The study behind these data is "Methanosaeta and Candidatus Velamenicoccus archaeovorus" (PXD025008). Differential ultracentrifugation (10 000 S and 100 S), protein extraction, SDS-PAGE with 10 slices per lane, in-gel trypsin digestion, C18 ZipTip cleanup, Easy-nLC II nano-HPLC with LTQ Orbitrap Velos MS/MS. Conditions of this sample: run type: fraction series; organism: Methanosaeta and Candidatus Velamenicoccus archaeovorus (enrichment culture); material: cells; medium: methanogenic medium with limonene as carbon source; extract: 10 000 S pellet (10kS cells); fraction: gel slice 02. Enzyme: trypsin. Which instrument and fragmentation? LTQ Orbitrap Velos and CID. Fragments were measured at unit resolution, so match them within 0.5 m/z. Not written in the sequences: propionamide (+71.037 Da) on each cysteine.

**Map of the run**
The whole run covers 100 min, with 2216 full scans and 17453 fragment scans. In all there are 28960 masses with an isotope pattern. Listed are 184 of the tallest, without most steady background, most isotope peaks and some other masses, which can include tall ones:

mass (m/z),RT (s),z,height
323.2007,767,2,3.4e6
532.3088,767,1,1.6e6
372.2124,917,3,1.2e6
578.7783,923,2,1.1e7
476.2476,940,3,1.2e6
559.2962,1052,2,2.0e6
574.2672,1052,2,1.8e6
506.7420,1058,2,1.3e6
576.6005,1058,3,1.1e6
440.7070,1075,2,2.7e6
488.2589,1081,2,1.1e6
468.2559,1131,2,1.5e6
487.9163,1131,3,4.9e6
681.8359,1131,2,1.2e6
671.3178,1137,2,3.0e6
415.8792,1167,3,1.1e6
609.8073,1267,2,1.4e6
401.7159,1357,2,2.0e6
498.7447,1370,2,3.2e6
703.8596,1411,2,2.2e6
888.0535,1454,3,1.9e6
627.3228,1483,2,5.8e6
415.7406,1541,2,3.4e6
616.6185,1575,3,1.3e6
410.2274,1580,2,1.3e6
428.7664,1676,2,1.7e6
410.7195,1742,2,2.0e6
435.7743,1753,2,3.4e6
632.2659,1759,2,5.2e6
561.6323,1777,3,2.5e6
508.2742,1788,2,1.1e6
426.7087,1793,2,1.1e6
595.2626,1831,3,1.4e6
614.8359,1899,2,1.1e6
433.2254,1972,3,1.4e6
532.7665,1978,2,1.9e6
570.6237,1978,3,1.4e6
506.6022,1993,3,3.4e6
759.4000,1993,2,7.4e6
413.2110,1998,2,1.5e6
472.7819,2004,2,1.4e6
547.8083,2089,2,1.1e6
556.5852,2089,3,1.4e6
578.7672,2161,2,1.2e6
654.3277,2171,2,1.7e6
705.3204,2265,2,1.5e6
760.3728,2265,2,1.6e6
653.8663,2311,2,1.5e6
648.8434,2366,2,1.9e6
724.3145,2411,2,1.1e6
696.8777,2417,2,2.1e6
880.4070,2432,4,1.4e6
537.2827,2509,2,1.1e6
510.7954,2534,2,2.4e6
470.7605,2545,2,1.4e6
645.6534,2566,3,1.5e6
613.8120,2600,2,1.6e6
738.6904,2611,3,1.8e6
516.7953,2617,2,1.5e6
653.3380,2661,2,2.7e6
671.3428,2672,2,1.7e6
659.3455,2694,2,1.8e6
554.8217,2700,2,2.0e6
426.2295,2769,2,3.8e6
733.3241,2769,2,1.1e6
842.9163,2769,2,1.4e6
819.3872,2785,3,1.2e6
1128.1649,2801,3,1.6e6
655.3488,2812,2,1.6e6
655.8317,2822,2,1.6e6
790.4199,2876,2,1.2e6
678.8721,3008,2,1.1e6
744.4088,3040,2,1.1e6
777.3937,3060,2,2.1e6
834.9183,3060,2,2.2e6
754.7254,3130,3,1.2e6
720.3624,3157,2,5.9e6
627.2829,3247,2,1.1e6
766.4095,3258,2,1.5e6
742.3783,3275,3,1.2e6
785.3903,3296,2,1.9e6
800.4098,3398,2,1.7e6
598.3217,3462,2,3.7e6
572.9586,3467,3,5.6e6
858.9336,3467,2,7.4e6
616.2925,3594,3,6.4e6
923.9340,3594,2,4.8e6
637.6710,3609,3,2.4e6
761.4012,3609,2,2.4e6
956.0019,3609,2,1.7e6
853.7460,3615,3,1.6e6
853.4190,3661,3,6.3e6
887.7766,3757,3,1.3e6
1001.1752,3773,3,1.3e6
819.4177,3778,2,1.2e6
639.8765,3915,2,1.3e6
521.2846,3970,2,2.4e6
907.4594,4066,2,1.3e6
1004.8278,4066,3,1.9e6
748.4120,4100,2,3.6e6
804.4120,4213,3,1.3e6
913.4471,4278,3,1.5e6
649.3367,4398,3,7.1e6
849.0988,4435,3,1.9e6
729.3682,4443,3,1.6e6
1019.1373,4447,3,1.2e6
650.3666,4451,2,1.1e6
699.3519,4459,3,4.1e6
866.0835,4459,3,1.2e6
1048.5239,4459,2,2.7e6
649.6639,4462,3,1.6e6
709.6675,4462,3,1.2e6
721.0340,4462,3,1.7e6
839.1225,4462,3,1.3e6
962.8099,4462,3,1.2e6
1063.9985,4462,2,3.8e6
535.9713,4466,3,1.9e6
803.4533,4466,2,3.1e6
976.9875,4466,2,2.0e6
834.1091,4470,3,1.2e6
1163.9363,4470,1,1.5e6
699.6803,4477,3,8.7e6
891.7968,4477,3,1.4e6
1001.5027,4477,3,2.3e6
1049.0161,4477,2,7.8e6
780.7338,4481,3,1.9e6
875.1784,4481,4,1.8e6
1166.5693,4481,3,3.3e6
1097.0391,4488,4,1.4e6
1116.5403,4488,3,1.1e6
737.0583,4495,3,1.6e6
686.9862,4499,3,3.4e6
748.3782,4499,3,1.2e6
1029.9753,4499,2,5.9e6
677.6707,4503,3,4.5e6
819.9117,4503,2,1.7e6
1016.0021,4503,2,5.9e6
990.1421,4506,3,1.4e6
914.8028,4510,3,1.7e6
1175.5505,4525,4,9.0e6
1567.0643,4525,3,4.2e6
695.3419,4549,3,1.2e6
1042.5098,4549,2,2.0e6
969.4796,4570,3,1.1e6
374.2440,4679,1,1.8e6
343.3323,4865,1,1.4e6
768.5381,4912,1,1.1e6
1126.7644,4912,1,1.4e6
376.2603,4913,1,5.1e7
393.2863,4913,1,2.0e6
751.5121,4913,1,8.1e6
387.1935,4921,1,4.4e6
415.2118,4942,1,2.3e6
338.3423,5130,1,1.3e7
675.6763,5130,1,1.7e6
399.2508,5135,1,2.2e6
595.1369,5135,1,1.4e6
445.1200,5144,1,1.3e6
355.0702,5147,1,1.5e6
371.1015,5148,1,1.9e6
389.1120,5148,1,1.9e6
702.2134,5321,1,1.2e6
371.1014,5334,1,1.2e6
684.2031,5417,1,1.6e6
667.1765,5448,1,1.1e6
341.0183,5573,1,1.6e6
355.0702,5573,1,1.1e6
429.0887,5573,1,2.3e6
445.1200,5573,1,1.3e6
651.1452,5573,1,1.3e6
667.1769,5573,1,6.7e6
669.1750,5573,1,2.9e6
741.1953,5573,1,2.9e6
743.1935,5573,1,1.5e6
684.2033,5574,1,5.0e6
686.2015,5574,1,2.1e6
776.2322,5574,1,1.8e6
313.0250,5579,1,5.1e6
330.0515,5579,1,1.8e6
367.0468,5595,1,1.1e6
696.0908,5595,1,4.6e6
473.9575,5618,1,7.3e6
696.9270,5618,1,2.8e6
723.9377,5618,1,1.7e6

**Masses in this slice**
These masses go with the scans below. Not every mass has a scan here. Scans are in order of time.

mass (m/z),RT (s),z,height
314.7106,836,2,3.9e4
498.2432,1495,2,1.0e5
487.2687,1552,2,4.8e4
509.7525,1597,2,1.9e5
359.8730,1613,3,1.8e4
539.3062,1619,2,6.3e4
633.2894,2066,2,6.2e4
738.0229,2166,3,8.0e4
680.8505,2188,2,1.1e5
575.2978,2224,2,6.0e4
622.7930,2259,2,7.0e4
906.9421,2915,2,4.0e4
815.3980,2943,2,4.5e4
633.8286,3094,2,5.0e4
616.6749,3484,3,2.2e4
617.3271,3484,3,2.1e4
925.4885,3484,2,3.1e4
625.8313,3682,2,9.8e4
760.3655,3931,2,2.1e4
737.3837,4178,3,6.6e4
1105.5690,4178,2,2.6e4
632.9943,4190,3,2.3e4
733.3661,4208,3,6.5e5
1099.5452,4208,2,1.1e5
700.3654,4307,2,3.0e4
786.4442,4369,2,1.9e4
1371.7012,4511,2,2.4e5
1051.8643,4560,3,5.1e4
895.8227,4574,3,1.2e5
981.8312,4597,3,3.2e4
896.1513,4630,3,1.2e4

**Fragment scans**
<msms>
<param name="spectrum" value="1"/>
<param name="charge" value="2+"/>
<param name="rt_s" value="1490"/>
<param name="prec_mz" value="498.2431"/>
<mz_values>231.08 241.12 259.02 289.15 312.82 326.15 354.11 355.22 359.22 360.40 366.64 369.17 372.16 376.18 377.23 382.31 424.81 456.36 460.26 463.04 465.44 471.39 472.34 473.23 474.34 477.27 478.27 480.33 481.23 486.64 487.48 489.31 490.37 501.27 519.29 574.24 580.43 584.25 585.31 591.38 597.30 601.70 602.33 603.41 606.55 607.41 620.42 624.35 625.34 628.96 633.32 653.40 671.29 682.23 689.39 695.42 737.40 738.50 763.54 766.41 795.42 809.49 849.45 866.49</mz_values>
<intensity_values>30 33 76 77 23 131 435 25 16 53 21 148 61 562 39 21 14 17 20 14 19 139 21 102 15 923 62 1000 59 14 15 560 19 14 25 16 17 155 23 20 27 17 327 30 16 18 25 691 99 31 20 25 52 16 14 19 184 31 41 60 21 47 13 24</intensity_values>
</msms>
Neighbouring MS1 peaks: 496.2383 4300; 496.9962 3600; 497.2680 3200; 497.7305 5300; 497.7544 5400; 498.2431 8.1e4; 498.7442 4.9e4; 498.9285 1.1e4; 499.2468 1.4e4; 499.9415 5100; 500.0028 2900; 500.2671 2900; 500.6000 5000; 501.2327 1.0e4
Ranked matches:
* EEIFTSNR (99%)
Annotation: y4 477.27 | y5 624.35 | y3 376.18 | precursor-H2O(2+) 489.31 | b3-H2O 354.11 | b5-H2O 602.33 | y6 737.40 | y6(2+) 369.17 | y5 isotope 625.34 | y2 289.15 | b2 259.02 | y4 isotope 478.27 | b3 372.16 | y3 isotope 377.23 | b2-H2O 241.12 | y6 isotope 738.50 | a2 231.08 | b5-H2O isotope 603.41 | b5 620.42 | b3-H2O isotope 355.22 | b4 519.29 | y7 866.49 | y5(2+) 312.82

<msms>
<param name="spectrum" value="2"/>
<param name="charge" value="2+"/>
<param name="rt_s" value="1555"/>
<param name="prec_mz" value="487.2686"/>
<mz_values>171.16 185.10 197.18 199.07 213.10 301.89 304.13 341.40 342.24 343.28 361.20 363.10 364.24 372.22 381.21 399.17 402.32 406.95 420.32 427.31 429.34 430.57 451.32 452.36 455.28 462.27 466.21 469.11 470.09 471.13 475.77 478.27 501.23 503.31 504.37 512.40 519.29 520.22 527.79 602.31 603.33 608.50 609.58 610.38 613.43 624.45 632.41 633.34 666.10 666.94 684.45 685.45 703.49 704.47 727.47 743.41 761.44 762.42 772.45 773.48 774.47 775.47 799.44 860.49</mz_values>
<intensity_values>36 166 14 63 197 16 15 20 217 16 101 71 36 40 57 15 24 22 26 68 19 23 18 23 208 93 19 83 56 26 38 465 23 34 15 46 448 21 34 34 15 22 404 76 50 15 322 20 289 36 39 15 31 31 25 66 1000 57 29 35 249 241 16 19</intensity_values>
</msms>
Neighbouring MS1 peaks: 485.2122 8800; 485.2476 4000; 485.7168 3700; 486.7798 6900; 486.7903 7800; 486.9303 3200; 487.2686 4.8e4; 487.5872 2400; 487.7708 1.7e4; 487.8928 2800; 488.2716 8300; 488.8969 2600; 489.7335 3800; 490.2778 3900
Ranked matches:
* LVEIGTGER (99%)
Annotation: y7 761.44 | precursor-H2O(2+) 478.27 | y5 519.29 | y6 632.41 | b3 342.24 | b4 455.28 | b2 213.10 | a2 185.10 | y3 361.20 | y4 462.27 | a4 427.31 | y7-H2O 743.41 | y7 isotope 762.42 | y7(2+) 381.21 | b6 613.43 | b5 512.40 | y5-H2O 501.23 | y5 isotope 520.22 | y6 isotope 633.34 | b8 799.44

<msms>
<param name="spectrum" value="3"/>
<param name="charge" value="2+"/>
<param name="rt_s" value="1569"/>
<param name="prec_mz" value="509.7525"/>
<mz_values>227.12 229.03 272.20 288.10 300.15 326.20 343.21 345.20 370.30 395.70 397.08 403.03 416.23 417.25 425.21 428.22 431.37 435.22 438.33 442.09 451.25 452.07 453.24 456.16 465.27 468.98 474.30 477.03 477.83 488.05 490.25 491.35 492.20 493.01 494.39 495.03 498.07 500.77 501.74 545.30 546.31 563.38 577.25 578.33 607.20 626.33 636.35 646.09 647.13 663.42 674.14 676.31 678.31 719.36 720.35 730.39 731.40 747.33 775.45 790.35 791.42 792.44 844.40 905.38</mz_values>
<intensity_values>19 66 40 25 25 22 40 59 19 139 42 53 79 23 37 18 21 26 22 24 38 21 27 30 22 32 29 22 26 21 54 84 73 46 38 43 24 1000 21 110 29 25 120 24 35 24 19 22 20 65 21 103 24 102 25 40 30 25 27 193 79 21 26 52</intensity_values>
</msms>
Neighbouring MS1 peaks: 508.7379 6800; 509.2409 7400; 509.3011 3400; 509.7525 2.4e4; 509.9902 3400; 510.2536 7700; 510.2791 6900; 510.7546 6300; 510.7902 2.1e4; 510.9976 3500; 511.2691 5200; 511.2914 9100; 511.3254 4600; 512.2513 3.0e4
Ranked matches:
* IDACEAGLR (99%)
Annotation: precursor-H2O(2+) 500.77 | y7 790.35 | y7(2+) 395.70 | y5 545.30 | y6 719.36 | y7 isotope 791.42 | y4 416.23 | b2 229.03 | y3 345.20 | y8 905.38 | a3 272.20 | b4-H2O 456.16 | b4 474.30 | y5 isotope 546.31 | b8 844.40 | y2 288.10 | y6 isotope 720.35 | b3 300.15 | y4 isotope 417.25

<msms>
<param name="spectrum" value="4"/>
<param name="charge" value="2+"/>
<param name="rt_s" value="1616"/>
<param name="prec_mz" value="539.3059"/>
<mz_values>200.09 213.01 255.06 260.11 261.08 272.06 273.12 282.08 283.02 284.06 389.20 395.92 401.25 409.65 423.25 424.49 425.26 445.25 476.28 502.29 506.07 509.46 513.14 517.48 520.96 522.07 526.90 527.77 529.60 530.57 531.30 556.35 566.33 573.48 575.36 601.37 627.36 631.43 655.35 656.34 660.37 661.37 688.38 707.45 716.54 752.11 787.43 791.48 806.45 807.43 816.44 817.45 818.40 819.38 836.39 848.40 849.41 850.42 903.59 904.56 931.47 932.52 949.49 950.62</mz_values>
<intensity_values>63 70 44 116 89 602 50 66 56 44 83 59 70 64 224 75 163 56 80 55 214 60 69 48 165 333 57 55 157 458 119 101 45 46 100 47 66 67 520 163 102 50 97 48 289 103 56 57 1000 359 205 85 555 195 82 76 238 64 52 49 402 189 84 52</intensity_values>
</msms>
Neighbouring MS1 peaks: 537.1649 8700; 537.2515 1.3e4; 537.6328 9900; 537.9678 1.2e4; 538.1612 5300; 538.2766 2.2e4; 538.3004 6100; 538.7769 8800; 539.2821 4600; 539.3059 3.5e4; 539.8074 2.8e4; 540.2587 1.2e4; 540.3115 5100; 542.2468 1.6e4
Ranked matches:
* RN[Deamidated]GNLVYLK (95%)
Annotation: y7 806.45 | b2 272.06 | b7 818.40 | b6 655.35 | precursor-H2O(2+) 530.57 | b8 931.47 | y7 isotope 807.43 | y3 423.25 | b7 isotope 819.38 | b8 isotope 932.52 | b6 isotope 656.34 | b4-H2O 425.26 | y2 260.11 | b5 556.35 | a6 627.36 | b2-NH3 255.06

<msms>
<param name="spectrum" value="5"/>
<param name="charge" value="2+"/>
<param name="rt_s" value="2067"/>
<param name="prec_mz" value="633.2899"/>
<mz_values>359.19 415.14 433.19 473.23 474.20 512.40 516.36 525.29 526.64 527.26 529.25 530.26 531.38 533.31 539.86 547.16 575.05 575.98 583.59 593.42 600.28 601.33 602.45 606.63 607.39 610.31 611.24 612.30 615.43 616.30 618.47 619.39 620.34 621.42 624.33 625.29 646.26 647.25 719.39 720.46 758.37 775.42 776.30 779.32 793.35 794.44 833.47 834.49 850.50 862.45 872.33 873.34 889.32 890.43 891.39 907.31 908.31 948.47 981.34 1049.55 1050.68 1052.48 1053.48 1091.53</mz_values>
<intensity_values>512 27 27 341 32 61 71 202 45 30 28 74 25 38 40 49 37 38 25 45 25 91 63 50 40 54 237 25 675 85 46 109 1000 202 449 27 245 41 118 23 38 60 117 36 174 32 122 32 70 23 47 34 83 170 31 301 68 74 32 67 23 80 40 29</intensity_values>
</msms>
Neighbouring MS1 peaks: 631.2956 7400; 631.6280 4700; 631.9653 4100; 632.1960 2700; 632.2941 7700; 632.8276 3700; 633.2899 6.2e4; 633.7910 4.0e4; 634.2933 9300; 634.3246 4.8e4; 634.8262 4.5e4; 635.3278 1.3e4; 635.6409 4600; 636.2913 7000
Ranked matches:
* DTTDNVFNPSR (99%)
Annotation: y5 620.34 | y3 359.19 | precursor-H2O(2+) 624.33 | y4 473.23 | b8 907.31 | b6 646.26 | y5 isotope 621.42 | y9(2+) 525.29 | b7 793.35 | b8-NH3 890.43 | y7 833.47 | y6 719.39 | b7-NH3 776.30 | b8-H2O 889.32 | y8 948.47 | b5-NH3 530.26 | b8 isotope 908.31 | y9 1049.55 | b7-H2O 775.42 | b5 547.16 | b6 isotope 647.25 | y4 isotope 474.20 | y7 isotope 834.49 | b7 isotope 794.44 | b8-NH3 isotope 891.39 | b10 1091.53 | b5-H2O 529.25 | b4 433.19 | b4-H2O 415.14 | b5-NH3 isotope 531.38 | y9 isotope 1050.68 | y6 isotope 720.46

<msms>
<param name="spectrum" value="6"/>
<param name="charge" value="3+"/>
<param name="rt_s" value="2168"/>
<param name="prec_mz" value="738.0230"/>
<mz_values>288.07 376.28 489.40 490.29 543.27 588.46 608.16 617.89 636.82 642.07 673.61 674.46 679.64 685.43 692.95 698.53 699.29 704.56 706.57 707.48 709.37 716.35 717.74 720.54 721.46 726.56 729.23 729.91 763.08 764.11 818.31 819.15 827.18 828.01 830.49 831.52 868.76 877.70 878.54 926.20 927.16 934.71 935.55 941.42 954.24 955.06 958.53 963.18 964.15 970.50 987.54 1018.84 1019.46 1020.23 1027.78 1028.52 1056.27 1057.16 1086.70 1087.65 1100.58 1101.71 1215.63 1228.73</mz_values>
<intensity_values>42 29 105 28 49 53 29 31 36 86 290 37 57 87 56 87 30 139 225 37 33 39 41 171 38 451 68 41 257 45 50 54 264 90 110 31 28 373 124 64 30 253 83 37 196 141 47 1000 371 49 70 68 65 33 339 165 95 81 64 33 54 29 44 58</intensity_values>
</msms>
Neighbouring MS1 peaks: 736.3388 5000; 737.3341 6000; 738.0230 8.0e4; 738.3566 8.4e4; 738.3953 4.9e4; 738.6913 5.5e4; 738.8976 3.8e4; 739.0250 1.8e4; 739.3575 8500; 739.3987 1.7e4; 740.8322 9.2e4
Ranked matches:
* TGEGNTQIEMTSADKQGVFAK (99%)
Annotation: y18(2+) 963.18 | y16(2+) 877.70 | y19(2+) 1027.78 | y15(2+) 827.18 | y14(2+) 763.08 | y17(2+) 934.71 | y13(2+) 706.57 | y18-H2O(2+) 954.24 | y20(3+) 704.56 | y20(2+) 1056.27 | y19(3+) 685.43 | y12(2+) 642.07 | b6-NH3 543.27 | b3 288.07

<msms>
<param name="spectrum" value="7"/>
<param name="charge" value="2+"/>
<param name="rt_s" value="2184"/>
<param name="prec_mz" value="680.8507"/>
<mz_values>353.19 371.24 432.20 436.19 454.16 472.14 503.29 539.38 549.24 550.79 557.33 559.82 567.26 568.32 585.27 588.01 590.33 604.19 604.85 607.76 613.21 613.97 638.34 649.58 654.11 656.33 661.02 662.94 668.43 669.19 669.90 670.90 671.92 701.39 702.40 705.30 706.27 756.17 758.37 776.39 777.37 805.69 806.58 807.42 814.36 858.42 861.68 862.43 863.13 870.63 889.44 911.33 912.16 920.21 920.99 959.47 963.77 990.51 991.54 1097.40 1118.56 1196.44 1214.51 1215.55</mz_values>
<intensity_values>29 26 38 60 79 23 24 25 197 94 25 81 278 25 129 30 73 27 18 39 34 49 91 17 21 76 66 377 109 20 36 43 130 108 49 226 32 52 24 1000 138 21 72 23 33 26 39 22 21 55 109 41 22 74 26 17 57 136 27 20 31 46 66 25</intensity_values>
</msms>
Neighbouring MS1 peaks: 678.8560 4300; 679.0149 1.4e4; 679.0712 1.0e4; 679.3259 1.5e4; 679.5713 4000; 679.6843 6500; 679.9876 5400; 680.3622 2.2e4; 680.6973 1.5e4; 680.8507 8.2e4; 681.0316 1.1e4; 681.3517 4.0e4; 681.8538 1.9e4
Ranked matches:
* ELQTIADSADAVK (99%)
Annotation: y8 776.39 | b5-H2O 567.26 | y7 705.30 | y8 isotope 777.37 | y10 990.51 | precursor-H2O(2+) 671.92 | b5 585.27 | y9 889.44 | y11-H2O(2+) 550.79 | b6-H2O 638.34 | y11(2+) 559.82 | b4-H2O 454.16 | b6 656.33 | y6 590.33 | b9-H2O 911.33 | y4 432.20 | y7 isotope 706.27 | y11 1118.56 | y10 isotope 991.54 | b3 371.24 | b8 858.42 | a5 557.33 | y5 503.29 | y8-H2O 758.37 | b4 472.14 | b9-H2O isotope 912.16 | b11-H2O 1097.40

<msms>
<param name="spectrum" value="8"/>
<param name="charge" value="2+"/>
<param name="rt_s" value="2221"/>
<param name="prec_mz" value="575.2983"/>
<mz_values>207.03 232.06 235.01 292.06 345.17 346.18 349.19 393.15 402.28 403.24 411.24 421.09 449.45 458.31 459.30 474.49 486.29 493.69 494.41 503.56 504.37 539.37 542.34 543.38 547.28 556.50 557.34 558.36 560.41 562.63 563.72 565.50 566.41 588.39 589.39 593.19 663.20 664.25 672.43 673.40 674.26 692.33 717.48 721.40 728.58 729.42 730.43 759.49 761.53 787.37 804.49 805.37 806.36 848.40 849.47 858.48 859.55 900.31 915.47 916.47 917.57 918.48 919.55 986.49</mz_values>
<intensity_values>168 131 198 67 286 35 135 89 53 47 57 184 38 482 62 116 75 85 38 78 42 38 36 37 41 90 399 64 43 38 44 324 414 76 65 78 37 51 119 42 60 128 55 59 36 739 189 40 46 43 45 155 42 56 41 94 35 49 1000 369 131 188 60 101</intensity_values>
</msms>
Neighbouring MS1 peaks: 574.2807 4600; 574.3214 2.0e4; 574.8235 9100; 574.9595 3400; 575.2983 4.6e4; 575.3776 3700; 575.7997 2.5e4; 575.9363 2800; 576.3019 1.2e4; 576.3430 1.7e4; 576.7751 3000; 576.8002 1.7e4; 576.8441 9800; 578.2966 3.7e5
Ranked matches:
* YAGEGDVILGR (99%)
Annotation: y9 915.47 | y7 729.42 | y4 458.31 | precursor-H2O(2+) 566.41 | y5 557.34 | y9 isotope 916.47 | y3 345.17 | b2 235.01 | y7 isotope 730.43 | b9 918.48 | b4 421.09 | a2 207.03 | b8 805.37 | y2 232.06 | b7 692.33 | y6 672.43 | y10 986.49 | y8 858.48 | a4 393.15 | y10(2+) 493.69 | b6 593.19 | b3 292.06 | y5 isotope 558.36 | y4 isotope 459.30 | b7-H2O 674.26 | b9 isotope 919.55 | a7 664.25 | b8-H2O 787.37 | y6 isotope 673.40 | b8 isotope 806.36 | y5-H2O 539.37 | y8 isotope 859.55

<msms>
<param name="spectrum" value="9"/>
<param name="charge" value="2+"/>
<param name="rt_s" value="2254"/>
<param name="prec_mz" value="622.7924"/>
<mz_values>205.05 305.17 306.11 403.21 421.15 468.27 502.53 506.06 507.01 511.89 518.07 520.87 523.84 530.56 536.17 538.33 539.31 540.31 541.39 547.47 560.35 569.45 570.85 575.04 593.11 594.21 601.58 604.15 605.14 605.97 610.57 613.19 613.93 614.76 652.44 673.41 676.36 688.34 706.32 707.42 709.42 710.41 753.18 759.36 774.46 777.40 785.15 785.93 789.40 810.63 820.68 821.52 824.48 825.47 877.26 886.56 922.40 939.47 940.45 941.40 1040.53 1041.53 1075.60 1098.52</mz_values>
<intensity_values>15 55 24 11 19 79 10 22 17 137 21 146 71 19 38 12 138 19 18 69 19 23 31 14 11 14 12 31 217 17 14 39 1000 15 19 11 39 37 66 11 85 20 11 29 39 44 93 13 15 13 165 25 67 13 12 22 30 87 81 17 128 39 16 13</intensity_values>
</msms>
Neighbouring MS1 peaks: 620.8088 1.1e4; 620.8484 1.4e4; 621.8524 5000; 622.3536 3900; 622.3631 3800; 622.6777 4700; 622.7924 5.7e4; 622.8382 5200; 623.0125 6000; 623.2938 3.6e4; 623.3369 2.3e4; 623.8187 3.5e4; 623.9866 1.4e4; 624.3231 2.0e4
Ranked matches:
* GFTDDGIAYGTK (99%)
Annotation: precursor-H2O(2+) 613.93 | y10(2+) 520.87 | y5 539.31 | y10-H2O(2+) 511.89 | y10 1040.53 | y9 939.47 | y7 709.42 | b9 940.45 | y4 468.27 | y8 824.48 | b7 706.32 | y3 305.17 | b8 777.40 | y10 isotope 1041.53 | b5 536.17 | b7-H2O 688.34 | b8-H2O 759.36 | b5-H2O 518.07 | y7 isotope 710.41 | y5 isotope 540.31 | b9 isotope 941.40 | b11 1098.52 | y8 isotope 825.47 | b7 isotope 707.42

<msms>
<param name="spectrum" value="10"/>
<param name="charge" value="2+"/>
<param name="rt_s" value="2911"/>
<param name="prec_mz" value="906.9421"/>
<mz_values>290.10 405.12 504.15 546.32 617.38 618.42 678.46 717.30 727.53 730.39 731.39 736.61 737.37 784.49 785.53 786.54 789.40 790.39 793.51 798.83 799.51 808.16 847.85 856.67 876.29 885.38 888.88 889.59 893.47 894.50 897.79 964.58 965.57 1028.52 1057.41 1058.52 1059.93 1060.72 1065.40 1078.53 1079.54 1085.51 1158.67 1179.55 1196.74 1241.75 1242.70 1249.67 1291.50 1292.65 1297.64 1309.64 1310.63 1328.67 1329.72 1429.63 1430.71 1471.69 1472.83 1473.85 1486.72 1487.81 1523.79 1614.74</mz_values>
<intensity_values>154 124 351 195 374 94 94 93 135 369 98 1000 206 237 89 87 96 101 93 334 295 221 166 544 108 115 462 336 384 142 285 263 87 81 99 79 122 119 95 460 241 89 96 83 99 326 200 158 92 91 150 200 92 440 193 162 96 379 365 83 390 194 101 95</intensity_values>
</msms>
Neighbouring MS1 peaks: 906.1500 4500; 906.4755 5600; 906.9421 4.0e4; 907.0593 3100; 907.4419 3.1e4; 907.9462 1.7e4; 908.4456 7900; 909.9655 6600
Ranked matches:
* TPQGTSYNAYLIVDDR (99%)
Annotation: y15(2+) 856.67 | y9 1078.53 | y11 1328.67 | y13 1486.72 | y7 893.47 | y5 617.38 | y6 730.39 | y4 504.15 | y10 1241.75 | precursor-H2O(2+) 897.79 | y8 964.58 | y9 isotope 1079.54 | y14(2+) 808.16 | b12 1309.64 | y10 isotope 1242.70 | y13 isotope 1487.81 | y11 isotope 1329.72 | y12 1429.63 | y2 290.10 | y7 isotope 894.50 | y3 405.12 | b14 1523.79 | y6 isotope 731.39 | y12 isotope 1430.71 | y14 1614.74 | b10-H2O 1065.40 | y5 isotope 618.42 | b7-H2O 717.30 | y8 isotope 965.57 | b11-NH3 1179.55

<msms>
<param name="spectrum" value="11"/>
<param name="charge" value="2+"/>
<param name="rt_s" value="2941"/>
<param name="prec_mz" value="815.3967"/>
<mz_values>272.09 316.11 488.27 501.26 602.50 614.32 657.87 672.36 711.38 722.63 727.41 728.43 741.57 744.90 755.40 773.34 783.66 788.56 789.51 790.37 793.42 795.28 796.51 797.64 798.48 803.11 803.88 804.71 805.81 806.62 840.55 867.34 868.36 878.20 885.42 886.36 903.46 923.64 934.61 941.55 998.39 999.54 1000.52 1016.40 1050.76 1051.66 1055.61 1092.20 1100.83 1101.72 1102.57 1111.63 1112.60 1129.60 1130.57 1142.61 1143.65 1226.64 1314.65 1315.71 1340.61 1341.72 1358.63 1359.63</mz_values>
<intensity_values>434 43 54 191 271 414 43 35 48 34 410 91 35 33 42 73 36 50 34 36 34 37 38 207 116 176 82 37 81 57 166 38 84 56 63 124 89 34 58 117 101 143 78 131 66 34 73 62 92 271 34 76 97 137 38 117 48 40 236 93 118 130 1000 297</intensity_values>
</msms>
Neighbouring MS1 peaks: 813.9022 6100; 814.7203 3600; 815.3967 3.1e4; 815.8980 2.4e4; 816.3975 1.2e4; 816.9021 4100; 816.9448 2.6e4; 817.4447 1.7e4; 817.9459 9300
Ranked matches:
* WEGDSNTLLINDPR (99%)
Annotation: b12 1358.63 | y2 272.09 | y5 614.32 | y6 727.41 | b12 isotope 1359.63 | y12 1314.65 | y4 501.26 | y7 840.55 | b10 1129.60 | b9 1016.40 | b8-NH3 886.36 | b12-H2O 1340.61 | y10 1142.61 | y8 941.55 | b9-H2O 998.39 | b10-NH3 1112.60 | y12 isotope 1315.71 | y6 isotope 728.43 | b8 903.46 | b10-H2O 1111.63 | b7-NH3 773.34 | y9 1055.61 | b8-H2O 885.42 | b4 488.27 | y10 isotope 1143.65 | y12(2+) 657.87 | b2 316.11 | b11-NH3 1226.64 | b10 isotope 1130.57 | b7 790.37 | b6-NH3 672.36 | y8-H2O 923.64

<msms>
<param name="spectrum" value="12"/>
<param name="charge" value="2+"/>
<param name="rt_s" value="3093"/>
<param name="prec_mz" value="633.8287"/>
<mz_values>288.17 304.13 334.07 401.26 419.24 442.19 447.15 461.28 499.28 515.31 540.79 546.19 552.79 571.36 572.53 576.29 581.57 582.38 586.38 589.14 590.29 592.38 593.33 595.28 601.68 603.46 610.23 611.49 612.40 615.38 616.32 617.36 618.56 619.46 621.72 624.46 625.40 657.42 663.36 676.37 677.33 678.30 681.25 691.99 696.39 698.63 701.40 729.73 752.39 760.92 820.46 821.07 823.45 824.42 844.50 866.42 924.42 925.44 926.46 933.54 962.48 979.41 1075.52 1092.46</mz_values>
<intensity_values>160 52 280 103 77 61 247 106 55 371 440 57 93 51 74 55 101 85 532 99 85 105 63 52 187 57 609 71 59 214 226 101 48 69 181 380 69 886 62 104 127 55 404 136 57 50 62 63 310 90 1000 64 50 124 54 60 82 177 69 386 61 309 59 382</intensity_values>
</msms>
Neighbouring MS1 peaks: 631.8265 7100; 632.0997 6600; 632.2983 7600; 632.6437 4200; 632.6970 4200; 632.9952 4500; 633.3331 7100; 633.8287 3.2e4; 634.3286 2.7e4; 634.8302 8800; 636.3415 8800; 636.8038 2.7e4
Ranked matches:
* DAM[Oxidation]LYAANILR (99%)
Annotation: y7 820.46 | y6 657.42 | b5 610.23 | y5 586.38 | y9(2+) 540.79 | b6 681.25 | y8 933.54 | b10 1092.46 | precursor-H2O(2+) 624.46 | y4 515.31 | b7 752.39 | b9 979.41 | b3 334.07 | b4 447.15 | y2 288.17 | y3 401.26 | a4 419.24 | b6-H2O 663.36 | b9-NH3 962.48 | b8 866.42 | b10-NH3 1075.52 | y10(2+) 576.29

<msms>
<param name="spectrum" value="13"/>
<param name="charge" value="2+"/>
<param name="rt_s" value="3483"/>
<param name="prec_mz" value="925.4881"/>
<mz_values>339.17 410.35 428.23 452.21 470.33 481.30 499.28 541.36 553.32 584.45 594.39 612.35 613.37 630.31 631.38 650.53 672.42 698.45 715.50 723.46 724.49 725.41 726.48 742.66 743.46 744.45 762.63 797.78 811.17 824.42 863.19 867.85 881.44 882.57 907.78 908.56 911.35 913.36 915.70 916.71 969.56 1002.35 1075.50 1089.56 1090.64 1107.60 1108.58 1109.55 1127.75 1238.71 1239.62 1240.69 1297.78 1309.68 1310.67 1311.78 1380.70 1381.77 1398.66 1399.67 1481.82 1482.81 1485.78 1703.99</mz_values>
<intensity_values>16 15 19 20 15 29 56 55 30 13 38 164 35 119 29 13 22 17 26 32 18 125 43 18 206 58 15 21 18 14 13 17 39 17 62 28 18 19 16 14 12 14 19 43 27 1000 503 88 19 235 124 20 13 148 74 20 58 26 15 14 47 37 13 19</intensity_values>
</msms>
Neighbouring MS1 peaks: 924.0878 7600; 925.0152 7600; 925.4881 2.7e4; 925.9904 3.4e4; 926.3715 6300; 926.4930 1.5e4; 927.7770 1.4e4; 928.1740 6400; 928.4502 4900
Ranked matches:
* IAAITAAMPEGTGLTSFAK (99%)
Annotation: y11 1107.60 | y11 isotope 1108.58 | y12 1238.71 | b8 743.46 | b7 612.35 | y13 1309.68 | b8-H2O 725.41 | y12 isotope 1239.62 | y13 isotope 1310.67 | b8 isotope 744.45 | b6 541.36 | y15 1481.82 | b8-H2O isotope 726.48 | y11-H2O 1089.56 | y9 881.44 | b7-H2O 594.39 | y15 isotope 1482.81 | b7 isotope 613.37 | y7 723.46 | y5 553.32 | a8 715.50 | y7 isotope 724.49 | y9 isotope 882.57 | b16 1485.78 | b10 969.56

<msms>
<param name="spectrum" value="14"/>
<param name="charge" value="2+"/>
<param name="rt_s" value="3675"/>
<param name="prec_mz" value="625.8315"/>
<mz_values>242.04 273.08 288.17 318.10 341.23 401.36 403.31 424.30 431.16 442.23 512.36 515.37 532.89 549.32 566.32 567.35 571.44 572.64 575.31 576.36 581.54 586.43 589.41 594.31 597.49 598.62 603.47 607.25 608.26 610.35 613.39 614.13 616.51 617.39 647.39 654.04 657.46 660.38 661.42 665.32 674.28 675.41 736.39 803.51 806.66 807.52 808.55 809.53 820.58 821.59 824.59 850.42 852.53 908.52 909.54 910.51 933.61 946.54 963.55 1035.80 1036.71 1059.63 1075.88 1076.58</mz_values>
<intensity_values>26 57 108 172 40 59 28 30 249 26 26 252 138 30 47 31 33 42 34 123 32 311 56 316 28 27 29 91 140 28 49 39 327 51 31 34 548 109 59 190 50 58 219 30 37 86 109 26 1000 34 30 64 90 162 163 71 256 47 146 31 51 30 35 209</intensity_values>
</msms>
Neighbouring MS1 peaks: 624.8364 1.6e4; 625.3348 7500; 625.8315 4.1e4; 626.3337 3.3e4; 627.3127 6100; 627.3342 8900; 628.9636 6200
Relative to scan 12, this peptide measures about 15.99 Da lighter. Shared peaks include that scan's y2, y3, y4, y5, y6, y7 and y8. Moved by the same mass: that scan's b3 to 318.10, b4 to 431.16, b5 to 594.31, b6 to 665.32, b7 to 736.39.
Ranked matches:
* DAMLYAANILR (99%)
Annotation: y7 820.58 | y6 657.46 | precursor-H2O(2+) 616.51 | b5 594.31 | y5 586.43 | y8 933.61 | y4 515.37 | b4 431.16 | b7 736.39 | b10 1076.58 | b6 665.32 | b3 318.10 | b9 963.55 | y9(2+) 532.89 | b5-H2O 576.36 | y2 288.17 | b8 850.42 | y3 401.36 | a5 566.32 | b9-NH3 946.54 | y7 isotope 821.59 | b6-H2O 647.39 | b10-NH3 1059.63 | y7-NH3 803.51 | a4 403.31

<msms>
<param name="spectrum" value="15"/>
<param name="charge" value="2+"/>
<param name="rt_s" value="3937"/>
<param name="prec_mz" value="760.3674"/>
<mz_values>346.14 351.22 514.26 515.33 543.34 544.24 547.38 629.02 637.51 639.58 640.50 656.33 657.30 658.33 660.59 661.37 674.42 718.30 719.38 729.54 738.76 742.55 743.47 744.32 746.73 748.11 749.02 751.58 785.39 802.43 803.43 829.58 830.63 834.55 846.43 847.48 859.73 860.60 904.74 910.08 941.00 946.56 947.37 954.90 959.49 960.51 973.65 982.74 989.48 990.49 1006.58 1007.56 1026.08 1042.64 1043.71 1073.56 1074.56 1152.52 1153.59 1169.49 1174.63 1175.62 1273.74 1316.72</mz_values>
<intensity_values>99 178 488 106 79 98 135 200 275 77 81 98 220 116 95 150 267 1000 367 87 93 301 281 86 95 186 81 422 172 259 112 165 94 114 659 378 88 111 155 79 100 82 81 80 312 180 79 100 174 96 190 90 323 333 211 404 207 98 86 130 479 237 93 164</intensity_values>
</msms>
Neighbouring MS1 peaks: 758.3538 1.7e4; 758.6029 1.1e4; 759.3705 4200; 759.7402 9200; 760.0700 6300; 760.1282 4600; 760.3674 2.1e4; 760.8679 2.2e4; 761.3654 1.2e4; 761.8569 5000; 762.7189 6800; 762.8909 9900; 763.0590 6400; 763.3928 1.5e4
Ranked matches:
* MDVTNLQGFYFGK (99%)
Annotation: y6 718.30 | y7 846.43 | y4 514.26 | y10 1174.63 | precursor-H2O(2+) 751.58 | y9 1073.56 | y7 isotope 847.48 | y6 isotope 719.38 | y8 959.49 | y11(2+) 637.51 | b6 674.42 | b7 802.43 | y10 isotope 1175.62 | b6-NH3 657.30 | y9 isotope 1074.56 | b9 1006.58 | y8 isotope 960.51 | y3 351.22 | b9-NH3 989.48 | b7-NH3 785.39 | b11 1316.72 | y5 661.37 | b10 1169.49 | b6-NH3 isotope 658.33 | b7 isotope 803.43 | y4 isotope 515.33 | b3 346.14 | b5-NH3 544.24 | b10-NH3 1152.52 | b6-H2O 656.33 | b9-NH3 isotope 990.49 | y11 1273.74 | b9 isotope 1007.56 | b10-NH3 isotope 1153.59 | b5-H2O 543.34

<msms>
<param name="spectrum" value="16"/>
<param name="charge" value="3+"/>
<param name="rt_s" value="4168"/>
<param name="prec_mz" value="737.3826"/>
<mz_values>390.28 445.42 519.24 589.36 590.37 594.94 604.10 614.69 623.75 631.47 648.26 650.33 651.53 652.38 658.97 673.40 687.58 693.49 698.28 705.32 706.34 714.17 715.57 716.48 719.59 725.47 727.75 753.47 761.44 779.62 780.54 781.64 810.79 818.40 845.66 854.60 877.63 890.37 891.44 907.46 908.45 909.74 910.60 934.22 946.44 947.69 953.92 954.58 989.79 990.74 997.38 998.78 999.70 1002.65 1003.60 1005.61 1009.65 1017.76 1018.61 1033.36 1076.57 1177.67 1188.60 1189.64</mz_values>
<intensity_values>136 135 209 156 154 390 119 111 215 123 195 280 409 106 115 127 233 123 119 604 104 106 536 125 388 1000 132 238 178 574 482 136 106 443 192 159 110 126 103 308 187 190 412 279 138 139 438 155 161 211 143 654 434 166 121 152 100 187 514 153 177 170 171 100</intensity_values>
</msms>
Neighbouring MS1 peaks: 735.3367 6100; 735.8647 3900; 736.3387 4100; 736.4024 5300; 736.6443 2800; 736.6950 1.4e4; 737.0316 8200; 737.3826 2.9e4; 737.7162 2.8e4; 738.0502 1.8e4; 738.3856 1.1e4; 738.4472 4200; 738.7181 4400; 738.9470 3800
Ranked matches:
* NPPILILDEATSQLDSQAER (99%)
Annotation: y13(2+) 725.47 | y6 705.32 | b19(2+) 1018.61 | y7 818.40 | b18(2+) 953.92 | b14(2+) 753.47 | b6 648.26 | b16-H2O(2+) 845.66 | b7 761.44 | b10 1076.57 | b11 1177.67 | b16(2+) 854.60 | b11(2+) 589.36 | y9 1033.36 | b9 1005.61 | y8 946.44 | b6-NH3 631.47 | y6 isotope 706.34 | b19-H2O(2+) 1009.65

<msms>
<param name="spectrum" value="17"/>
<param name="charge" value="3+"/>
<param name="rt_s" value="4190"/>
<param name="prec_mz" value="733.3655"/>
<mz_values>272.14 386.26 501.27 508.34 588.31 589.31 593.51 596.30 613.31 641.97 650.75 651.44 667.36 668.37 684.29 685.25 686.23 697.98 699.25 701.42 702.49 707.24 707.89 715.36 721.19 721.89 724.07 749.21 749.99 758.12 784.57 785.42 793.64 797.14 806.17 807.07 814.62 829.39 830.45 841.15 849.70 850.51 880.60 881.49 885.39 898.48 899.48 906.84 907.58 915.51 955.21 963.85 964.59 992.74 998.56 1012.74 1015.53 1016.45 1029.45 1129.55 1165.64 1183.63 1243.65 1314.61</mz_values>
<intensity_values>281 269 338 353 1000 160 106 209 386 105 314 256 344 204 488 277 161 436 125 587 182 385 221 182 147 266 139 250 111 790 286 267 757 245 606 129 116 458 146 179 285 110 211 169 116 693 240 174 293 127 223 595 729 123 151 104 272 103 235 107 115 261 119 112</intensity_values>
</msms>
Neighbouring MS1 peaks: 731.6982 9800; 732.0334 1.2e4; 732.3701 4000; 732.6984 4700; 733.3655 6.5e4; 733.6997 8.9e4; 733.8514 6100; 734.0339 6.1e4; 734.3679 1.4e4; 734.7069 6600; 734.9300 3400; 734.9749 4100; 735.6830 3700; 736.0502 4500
Ranked matches:
* GAEQNLATIDGLWQLSDNPR (99%)
Annotation: y5 588.31 | y13(2+) 758.12 | y14(2+) 793.64 | b9 898.48 | b15(2+) 806.17 | b18(2+) 963.85 | y6 701.42 | b7 684.29 | y7 829.39 | b6 613.31 | y12(2+) 707.24 | y8(2+) 508.34 | b7-NH3 667.36 | y4 501.27 | y11(2+) 650.75 | y14-H2O(2+) 784.57 | b16(2+) 849.70 | y2 272.14 | b7 isotope 685.25 | y8 1015.53 | y3 386.26 | b12 1183.63 | b15-H2O(2+) 797.14 | b9 isotope 899.48 | b18-H2O(2+) 955.21 | b6-NH3 596.30 | y6 isotope 702.49 | b17(2+) or y16(2+) 906.84 | y5 isotope 589.31 | y7 isotope 830.45 | b12-H2O 1165.64 | y10(2+) 593.51 | y11-H2O(2+) 641.97 | b19(2+) 1012.74 | y8 isotope 1016.45

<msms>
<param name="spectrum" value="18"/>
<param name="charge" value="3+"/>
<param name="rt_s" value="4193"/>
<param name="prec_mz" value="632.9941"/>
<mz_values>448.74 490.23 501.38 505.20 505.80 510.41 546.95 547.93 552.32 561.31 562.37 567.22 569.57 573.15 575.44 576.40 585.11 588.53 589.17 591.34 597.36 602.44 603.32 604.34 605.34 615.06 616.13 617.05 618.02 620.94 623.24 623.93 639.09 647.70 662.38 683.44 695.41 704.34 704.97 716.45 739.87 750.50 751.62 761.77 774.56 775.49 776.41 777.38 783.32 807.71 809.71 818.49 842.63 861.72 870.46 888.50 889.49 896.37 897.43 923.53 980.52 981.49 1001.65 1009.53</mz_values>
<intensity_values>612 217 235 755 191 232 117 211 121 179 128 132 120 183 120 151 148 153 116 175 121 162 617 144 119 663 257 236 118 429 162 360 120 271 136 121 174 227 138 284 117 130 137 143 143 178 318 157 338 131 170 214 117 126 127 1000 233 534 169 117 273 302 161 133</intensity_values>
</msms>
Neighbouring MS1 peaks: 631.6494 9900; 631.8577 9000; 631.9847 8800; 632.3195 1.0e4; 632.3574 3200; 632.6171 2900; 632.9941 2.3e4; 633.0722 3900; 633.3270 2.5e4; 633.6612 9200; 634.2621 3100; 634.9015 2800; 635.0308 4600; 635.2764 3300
Ranked matches:
* HSDNLSELIN[Deamidated]GLLDISR (75%)
Annotation: y8 888.50 | b9(2+) 505.20 | y5 603.32 | b8(2+) 448.74 | b8 896.37 | b7 783.32 | y6 716.45 | y9(2+) 501.38 | y8 isotope 889.49 | b13(2+) 704.34 | y4 490.23 | b15(2+) 818.49 | b11(2+) 591.34 | b8 isotope 897.43 | y5 isotope 604.34 | b9 1009.53 | b5 567.22

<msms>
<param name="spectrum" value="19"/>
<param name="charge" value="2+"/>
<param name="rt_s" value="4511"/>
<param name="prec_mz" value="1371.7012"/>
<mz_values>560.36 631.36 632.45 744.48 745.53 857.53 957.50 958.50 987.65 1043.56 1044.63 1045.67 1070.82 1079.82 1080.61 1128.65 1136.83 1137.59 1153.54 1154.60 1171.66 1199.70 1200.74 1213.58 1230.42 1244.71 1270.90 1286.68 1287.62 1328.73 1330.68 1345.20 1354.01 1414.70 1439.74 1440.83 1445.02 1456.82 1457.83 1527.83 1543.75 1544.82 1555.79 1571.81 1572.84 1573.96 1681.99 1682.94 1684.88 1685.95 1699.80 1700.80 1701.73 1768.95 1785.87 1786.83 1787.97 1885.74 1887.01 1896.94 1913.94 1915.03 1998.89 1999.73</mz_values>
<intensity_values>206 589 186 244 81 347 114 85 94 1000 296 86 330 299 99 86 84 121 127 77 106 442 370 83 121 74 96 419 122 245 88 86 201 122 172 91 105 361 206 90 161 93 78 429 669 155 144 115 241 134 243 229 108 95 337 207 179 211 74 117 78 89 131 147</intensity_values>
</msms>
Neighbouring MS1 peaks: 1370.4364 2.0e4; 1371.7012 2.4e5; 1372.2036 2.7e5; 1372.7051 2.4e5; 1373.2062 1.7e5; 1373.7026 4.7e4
Ranked matches:
* GILADDPFQTIDQEGVGELIATGINR (99%)
Annotation: y10 1043.56 | y6 631.36 | y12 1199.70 | y15 1571.81 | b12 1286.68 | y12 isotope 1200.74 | y14 1456.82 | y8 857.53 | y17 1785.87 | y20(2+) 1079.82 | y10 isotope 1044.63 | y13 1328.73 | y7 744.48 | b16 1699.80 | y16 1684.88 | b16 isotope 1700.80 | b18 1885.74 | y17 isotope 1786.83 | y5 560.36 | y14 isotope 1457.83 | y6 isotope 632.45 | y14-NH3 1439.74 | b14 1543.75 | b19 isotope 1999.73 | y16 isotope 1685.95 | b19 1998.89 | b11-H2O 1153.54 | b13 1414.70 | b12 isotope 1287.62 | y18-NH3 1896.94 | b9 957.50 | b11 1171.66 | y17-NH3 1768.95 | b14 isotope 1544.82 | y14-NH3 isotope 1440.83 | y18 isotope 1915.03 | b9 isotope 958.50 | y7 isotope 745.53 | y18 1913.94

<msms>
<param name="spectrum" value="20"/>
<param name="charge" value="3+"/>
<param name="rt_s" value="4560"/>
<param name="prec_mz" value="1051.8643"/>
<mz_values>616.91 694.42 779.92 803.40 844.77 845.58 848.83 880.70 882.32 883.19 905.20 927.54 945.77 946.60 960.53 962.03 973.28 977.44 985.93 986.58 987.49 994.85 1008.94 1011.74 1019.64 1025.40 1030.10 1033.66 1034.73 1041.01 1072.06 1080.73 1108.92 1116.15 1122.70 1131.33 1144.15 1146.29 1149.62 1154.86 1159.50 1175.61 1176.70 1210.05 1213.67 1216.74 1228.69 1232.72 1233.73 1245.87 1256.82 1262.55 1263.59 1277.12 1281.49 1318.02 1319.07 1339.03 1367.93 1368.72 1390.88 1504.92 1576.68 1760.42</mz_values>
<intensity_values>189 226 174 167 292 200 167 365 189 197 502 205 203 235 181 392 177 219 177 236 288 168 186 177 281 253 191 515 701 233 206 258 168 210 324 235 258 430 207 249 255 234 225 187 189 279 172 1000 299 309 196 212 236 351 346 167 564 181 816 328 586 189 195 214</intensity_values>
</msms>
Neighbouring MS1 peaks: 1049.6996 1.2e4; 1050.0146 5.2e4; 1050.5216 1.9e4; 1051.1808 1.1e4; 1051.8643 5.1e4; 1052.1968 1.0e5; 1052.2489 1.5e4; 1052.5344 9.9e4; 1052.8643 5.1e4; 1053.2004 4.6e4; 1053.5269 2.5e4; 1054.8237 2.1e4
Ranked matches:
* YGLESPESSVVNLTVLAMNTASSVNAVSWK (60%)
Annotation: b27(2+) 1367.93 | y22(2+) 1146.29 | b17(2+) 880.70 | b24-H2O(2+) 1216.74 | y12 1263.59 | y9 977.44 | b12 1262.55 | y11 1149.62 | y9-NH3 960.53 | y7 803.40 | b26(2+) 1318.02

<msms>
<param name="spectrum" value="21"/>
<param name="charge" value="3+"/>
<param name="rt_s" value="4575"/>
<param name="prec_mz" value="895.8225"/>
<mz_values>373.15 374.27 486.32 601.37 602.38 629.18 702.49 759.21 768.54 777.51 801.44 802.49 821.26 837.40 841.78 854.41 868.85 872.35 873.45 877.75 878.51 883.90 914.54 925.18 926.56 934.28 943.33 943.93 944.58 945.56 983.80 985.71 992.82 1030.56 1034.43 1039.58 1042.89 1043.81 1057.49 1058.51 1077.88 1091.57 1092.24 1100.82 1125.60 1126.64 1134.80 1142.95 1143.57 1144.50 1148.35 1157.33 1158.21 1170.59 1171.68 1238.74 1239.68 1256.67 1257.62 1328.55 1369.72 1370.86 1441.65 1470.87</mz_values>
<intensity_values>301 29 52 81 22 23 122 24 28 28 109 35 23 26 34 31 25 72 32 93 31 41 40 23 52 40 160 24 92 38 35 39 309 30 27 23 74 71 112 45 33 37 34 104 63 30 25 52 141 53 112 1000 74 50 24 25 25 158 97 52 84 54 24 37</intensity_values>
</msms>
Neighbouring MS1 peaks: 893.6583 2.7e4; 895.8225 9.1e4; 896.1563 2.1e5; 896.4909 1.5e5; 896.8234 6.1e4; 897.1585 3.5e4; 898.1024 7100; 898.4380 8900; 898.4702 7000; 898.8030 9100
Ranked matches:
* SALQNASSIASLLLTTEALVTDIPEK (99%)
Annotation: b23(2+) 1157.33 | b20(2+) 992.82 | y3 373.15 | b19(2+) or b10 943.33 | b13 1256.67 | b12 or y22(2+) 1143.57 | y6 702.49 | b23-H2O(2+) 1148.35 | y7 801.44 | b22(2+) 1100.82 | b13 isotope 1257.62 | b18-H2O(2+) 877.75 | b14 1369.72 | y5 601.37 | b9 872.35 | b12-H2O 1125.60 | b14 isotope 1370.86 | y4 486.32 | y8 914.54 | b15 1470.87 | b22-H2O(2+) 1091.57 | y7 isotope 802.49 | b9 isotope 873.45 | b9-H2O 854.41 | b11 1030.56 | y3 isotope 374.27 | b13-NH3 1239.68 | y5 isotope 602.38

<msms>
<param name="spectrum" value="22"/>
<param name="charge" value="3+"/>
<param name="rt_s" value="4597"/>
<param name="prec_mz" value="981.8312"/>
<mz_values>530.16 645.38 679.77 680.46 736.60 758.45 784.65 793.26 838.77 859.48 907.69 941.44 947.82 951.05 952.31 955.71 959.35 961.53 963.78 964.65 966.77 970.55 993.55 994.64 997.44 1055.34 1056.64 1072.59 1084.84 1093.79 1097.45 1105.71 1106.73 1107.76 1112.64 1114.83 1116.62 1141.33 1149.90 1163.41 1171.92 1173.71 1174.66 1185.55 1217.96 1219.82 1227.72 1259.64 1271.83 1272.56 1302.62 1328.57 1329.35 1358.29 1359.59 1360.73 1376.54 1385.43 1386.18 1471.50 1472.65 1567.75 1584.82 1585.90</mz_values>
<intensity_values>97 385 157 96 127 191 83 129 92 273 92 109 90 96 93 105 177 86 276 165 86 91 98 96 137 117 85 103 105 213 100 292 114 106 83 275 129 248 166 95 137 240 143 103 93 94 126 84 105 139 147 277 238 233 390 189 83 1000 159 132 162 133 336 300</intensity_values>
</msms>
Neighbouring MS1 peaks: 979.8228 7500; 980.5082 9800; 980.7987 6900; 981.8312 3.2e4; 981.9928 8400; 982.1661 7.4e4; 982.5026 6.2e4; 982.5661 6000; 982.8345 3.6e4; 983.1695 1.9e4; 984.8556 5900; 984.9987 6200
Ranked matches:
* ETLEENPAIDFVLIGEGEQTLDELLR (99%)
Annotation: b25(2+) 1385.43 | y12 1359.59 | y5 645.38 | b14 1584.82 | b24(2+) 1328.57 | y20(2+) 1114.83 | y7 859.48 | y10 1173.71 | b20(2+) 1093.79 | y6 758.45 | y12 isotope 1360.73 | y11 1302.62 | y10 isotope 1174.66 | b23(2+) 1272.56 | y21(2+) 1171.92 | b9 997.44 | y9 1116.62 | b13(2+) 736.60 | b11 1259.64 | b10 1112.64

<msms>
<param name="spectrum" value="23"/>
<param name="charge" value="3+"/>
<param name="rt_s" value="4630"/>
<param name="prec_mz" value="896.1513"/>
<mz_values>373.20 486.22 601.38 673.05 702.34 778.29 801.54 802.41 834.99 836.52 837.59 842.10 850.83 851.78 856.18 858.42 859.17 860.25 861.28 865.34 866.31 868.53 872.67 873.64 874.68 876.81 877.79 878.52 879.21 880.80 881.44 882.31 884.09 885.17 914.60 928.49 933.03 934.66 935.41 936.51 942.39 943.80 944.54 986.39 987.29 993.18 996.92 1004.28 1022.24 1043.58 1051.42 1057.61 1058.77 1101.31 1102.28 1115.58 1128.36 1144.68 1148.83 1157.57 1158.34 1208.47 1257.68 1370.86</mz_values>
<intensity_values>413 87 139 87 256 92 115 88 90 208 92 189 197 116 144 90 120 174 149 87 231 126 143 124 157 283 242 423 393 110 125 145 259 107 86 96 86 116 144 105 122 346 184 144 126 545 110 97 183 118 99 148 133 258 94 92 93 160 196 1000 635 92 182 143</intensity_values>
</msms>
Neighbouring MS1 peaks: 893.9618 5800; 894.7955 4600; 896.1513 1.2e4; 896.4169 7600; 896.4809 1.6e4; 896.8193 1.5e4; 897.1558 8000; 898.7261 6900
Relative to scan 21, the neutral mass is about 0.99 Da heavier. Recurring here: that scan's b22(2+), b23(2+), y3, y4, y5, y6, y7 and y8.
Ranked matches:
* SALQN[Deamidated]ASSIASLLLTTEALVTDIPEK (65%)
* SALQ[Deamidated]NASSIASLLLTTEALVTDIPEK (15%)
Annotation for the first candidate: b23(2+) 1157.57 | b20(2+) 993.18 | y3 373.20 | b19(2+) 943.80 | b22(2+) 1101.31 | y6 702.34 | b10 944.54 | b13 1257.68 | b14 1370.86 | y5 601.38 | b21(2+) 1043.58 | b19-H2O(2+) 934.66 | y7 801.54 | y20(2+) 1051.42 | y23(2+) 1208.47 | y4 486.22 | y8 914.60

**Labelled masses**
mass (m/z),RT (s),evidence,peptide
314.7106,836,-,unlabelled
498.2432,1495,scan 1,EEIFTSNR
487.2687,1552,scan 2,LVEIGTGER
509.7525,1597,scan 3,IDACEAGLR
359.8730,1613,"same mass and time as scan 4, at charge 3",RN[Deamidated]GNLVYLK
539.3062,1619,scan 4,RN[Deamidated]GNLVYLK
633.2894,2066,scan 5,DTTDNVFNPSR
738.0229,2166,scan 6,TGEGNTQIEMTSADKQGVFAK
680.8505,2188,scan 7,ELQTIADSADAVK
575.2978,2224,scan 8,YAGEGDVILGR
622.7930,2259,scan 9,GFTDDGIAYGTK
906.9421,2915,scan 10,TPQGTSYNAYLIVDDR
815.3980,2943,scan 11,WEGDSNTLLINDPR
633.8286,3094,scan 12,DAM[Oxidation]LYAANILR
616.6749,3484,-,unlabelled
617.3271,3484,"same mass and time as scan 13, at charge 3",IAAITAAMPEGTGLTSFAK
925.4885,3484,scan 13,IAAITAAMPEGTGLTSFAK
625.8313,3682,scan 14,DAMLYAANILR
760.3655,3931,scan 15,MDVTNLQGFYFGK
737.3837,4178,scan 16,NPPILILDEATSQLDSQAER
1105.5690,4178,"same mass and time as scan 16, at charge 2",NPPILILDEATSQLDSQAER
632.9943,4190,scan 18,HSDNLSELIN[Deamidated]GLLDISR (uncertain)
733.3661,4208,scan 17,GAEQNLATIDGLWQLSDNPR
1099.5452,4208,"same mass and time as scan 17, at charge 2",GAEQNLATIDGLWQLSDNPR
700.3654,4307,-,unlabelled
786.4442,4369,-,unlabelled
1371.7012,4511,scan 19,GILADDPFQTIDQEGVGELIATGINR
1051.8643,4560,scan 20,YGLESPESSVVNLTVLAMNTASSVNAVSWK (uncertain)
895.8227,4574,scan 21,SALQNASSIASLLLTTEALVTDIPEK
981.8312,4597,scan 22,ETLEENPAIDFVLIGEGEQTLDELLR
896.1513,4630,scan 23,SALQN[Deamidated]ASSIASLLLTTEALVTDIPEK (uncertain)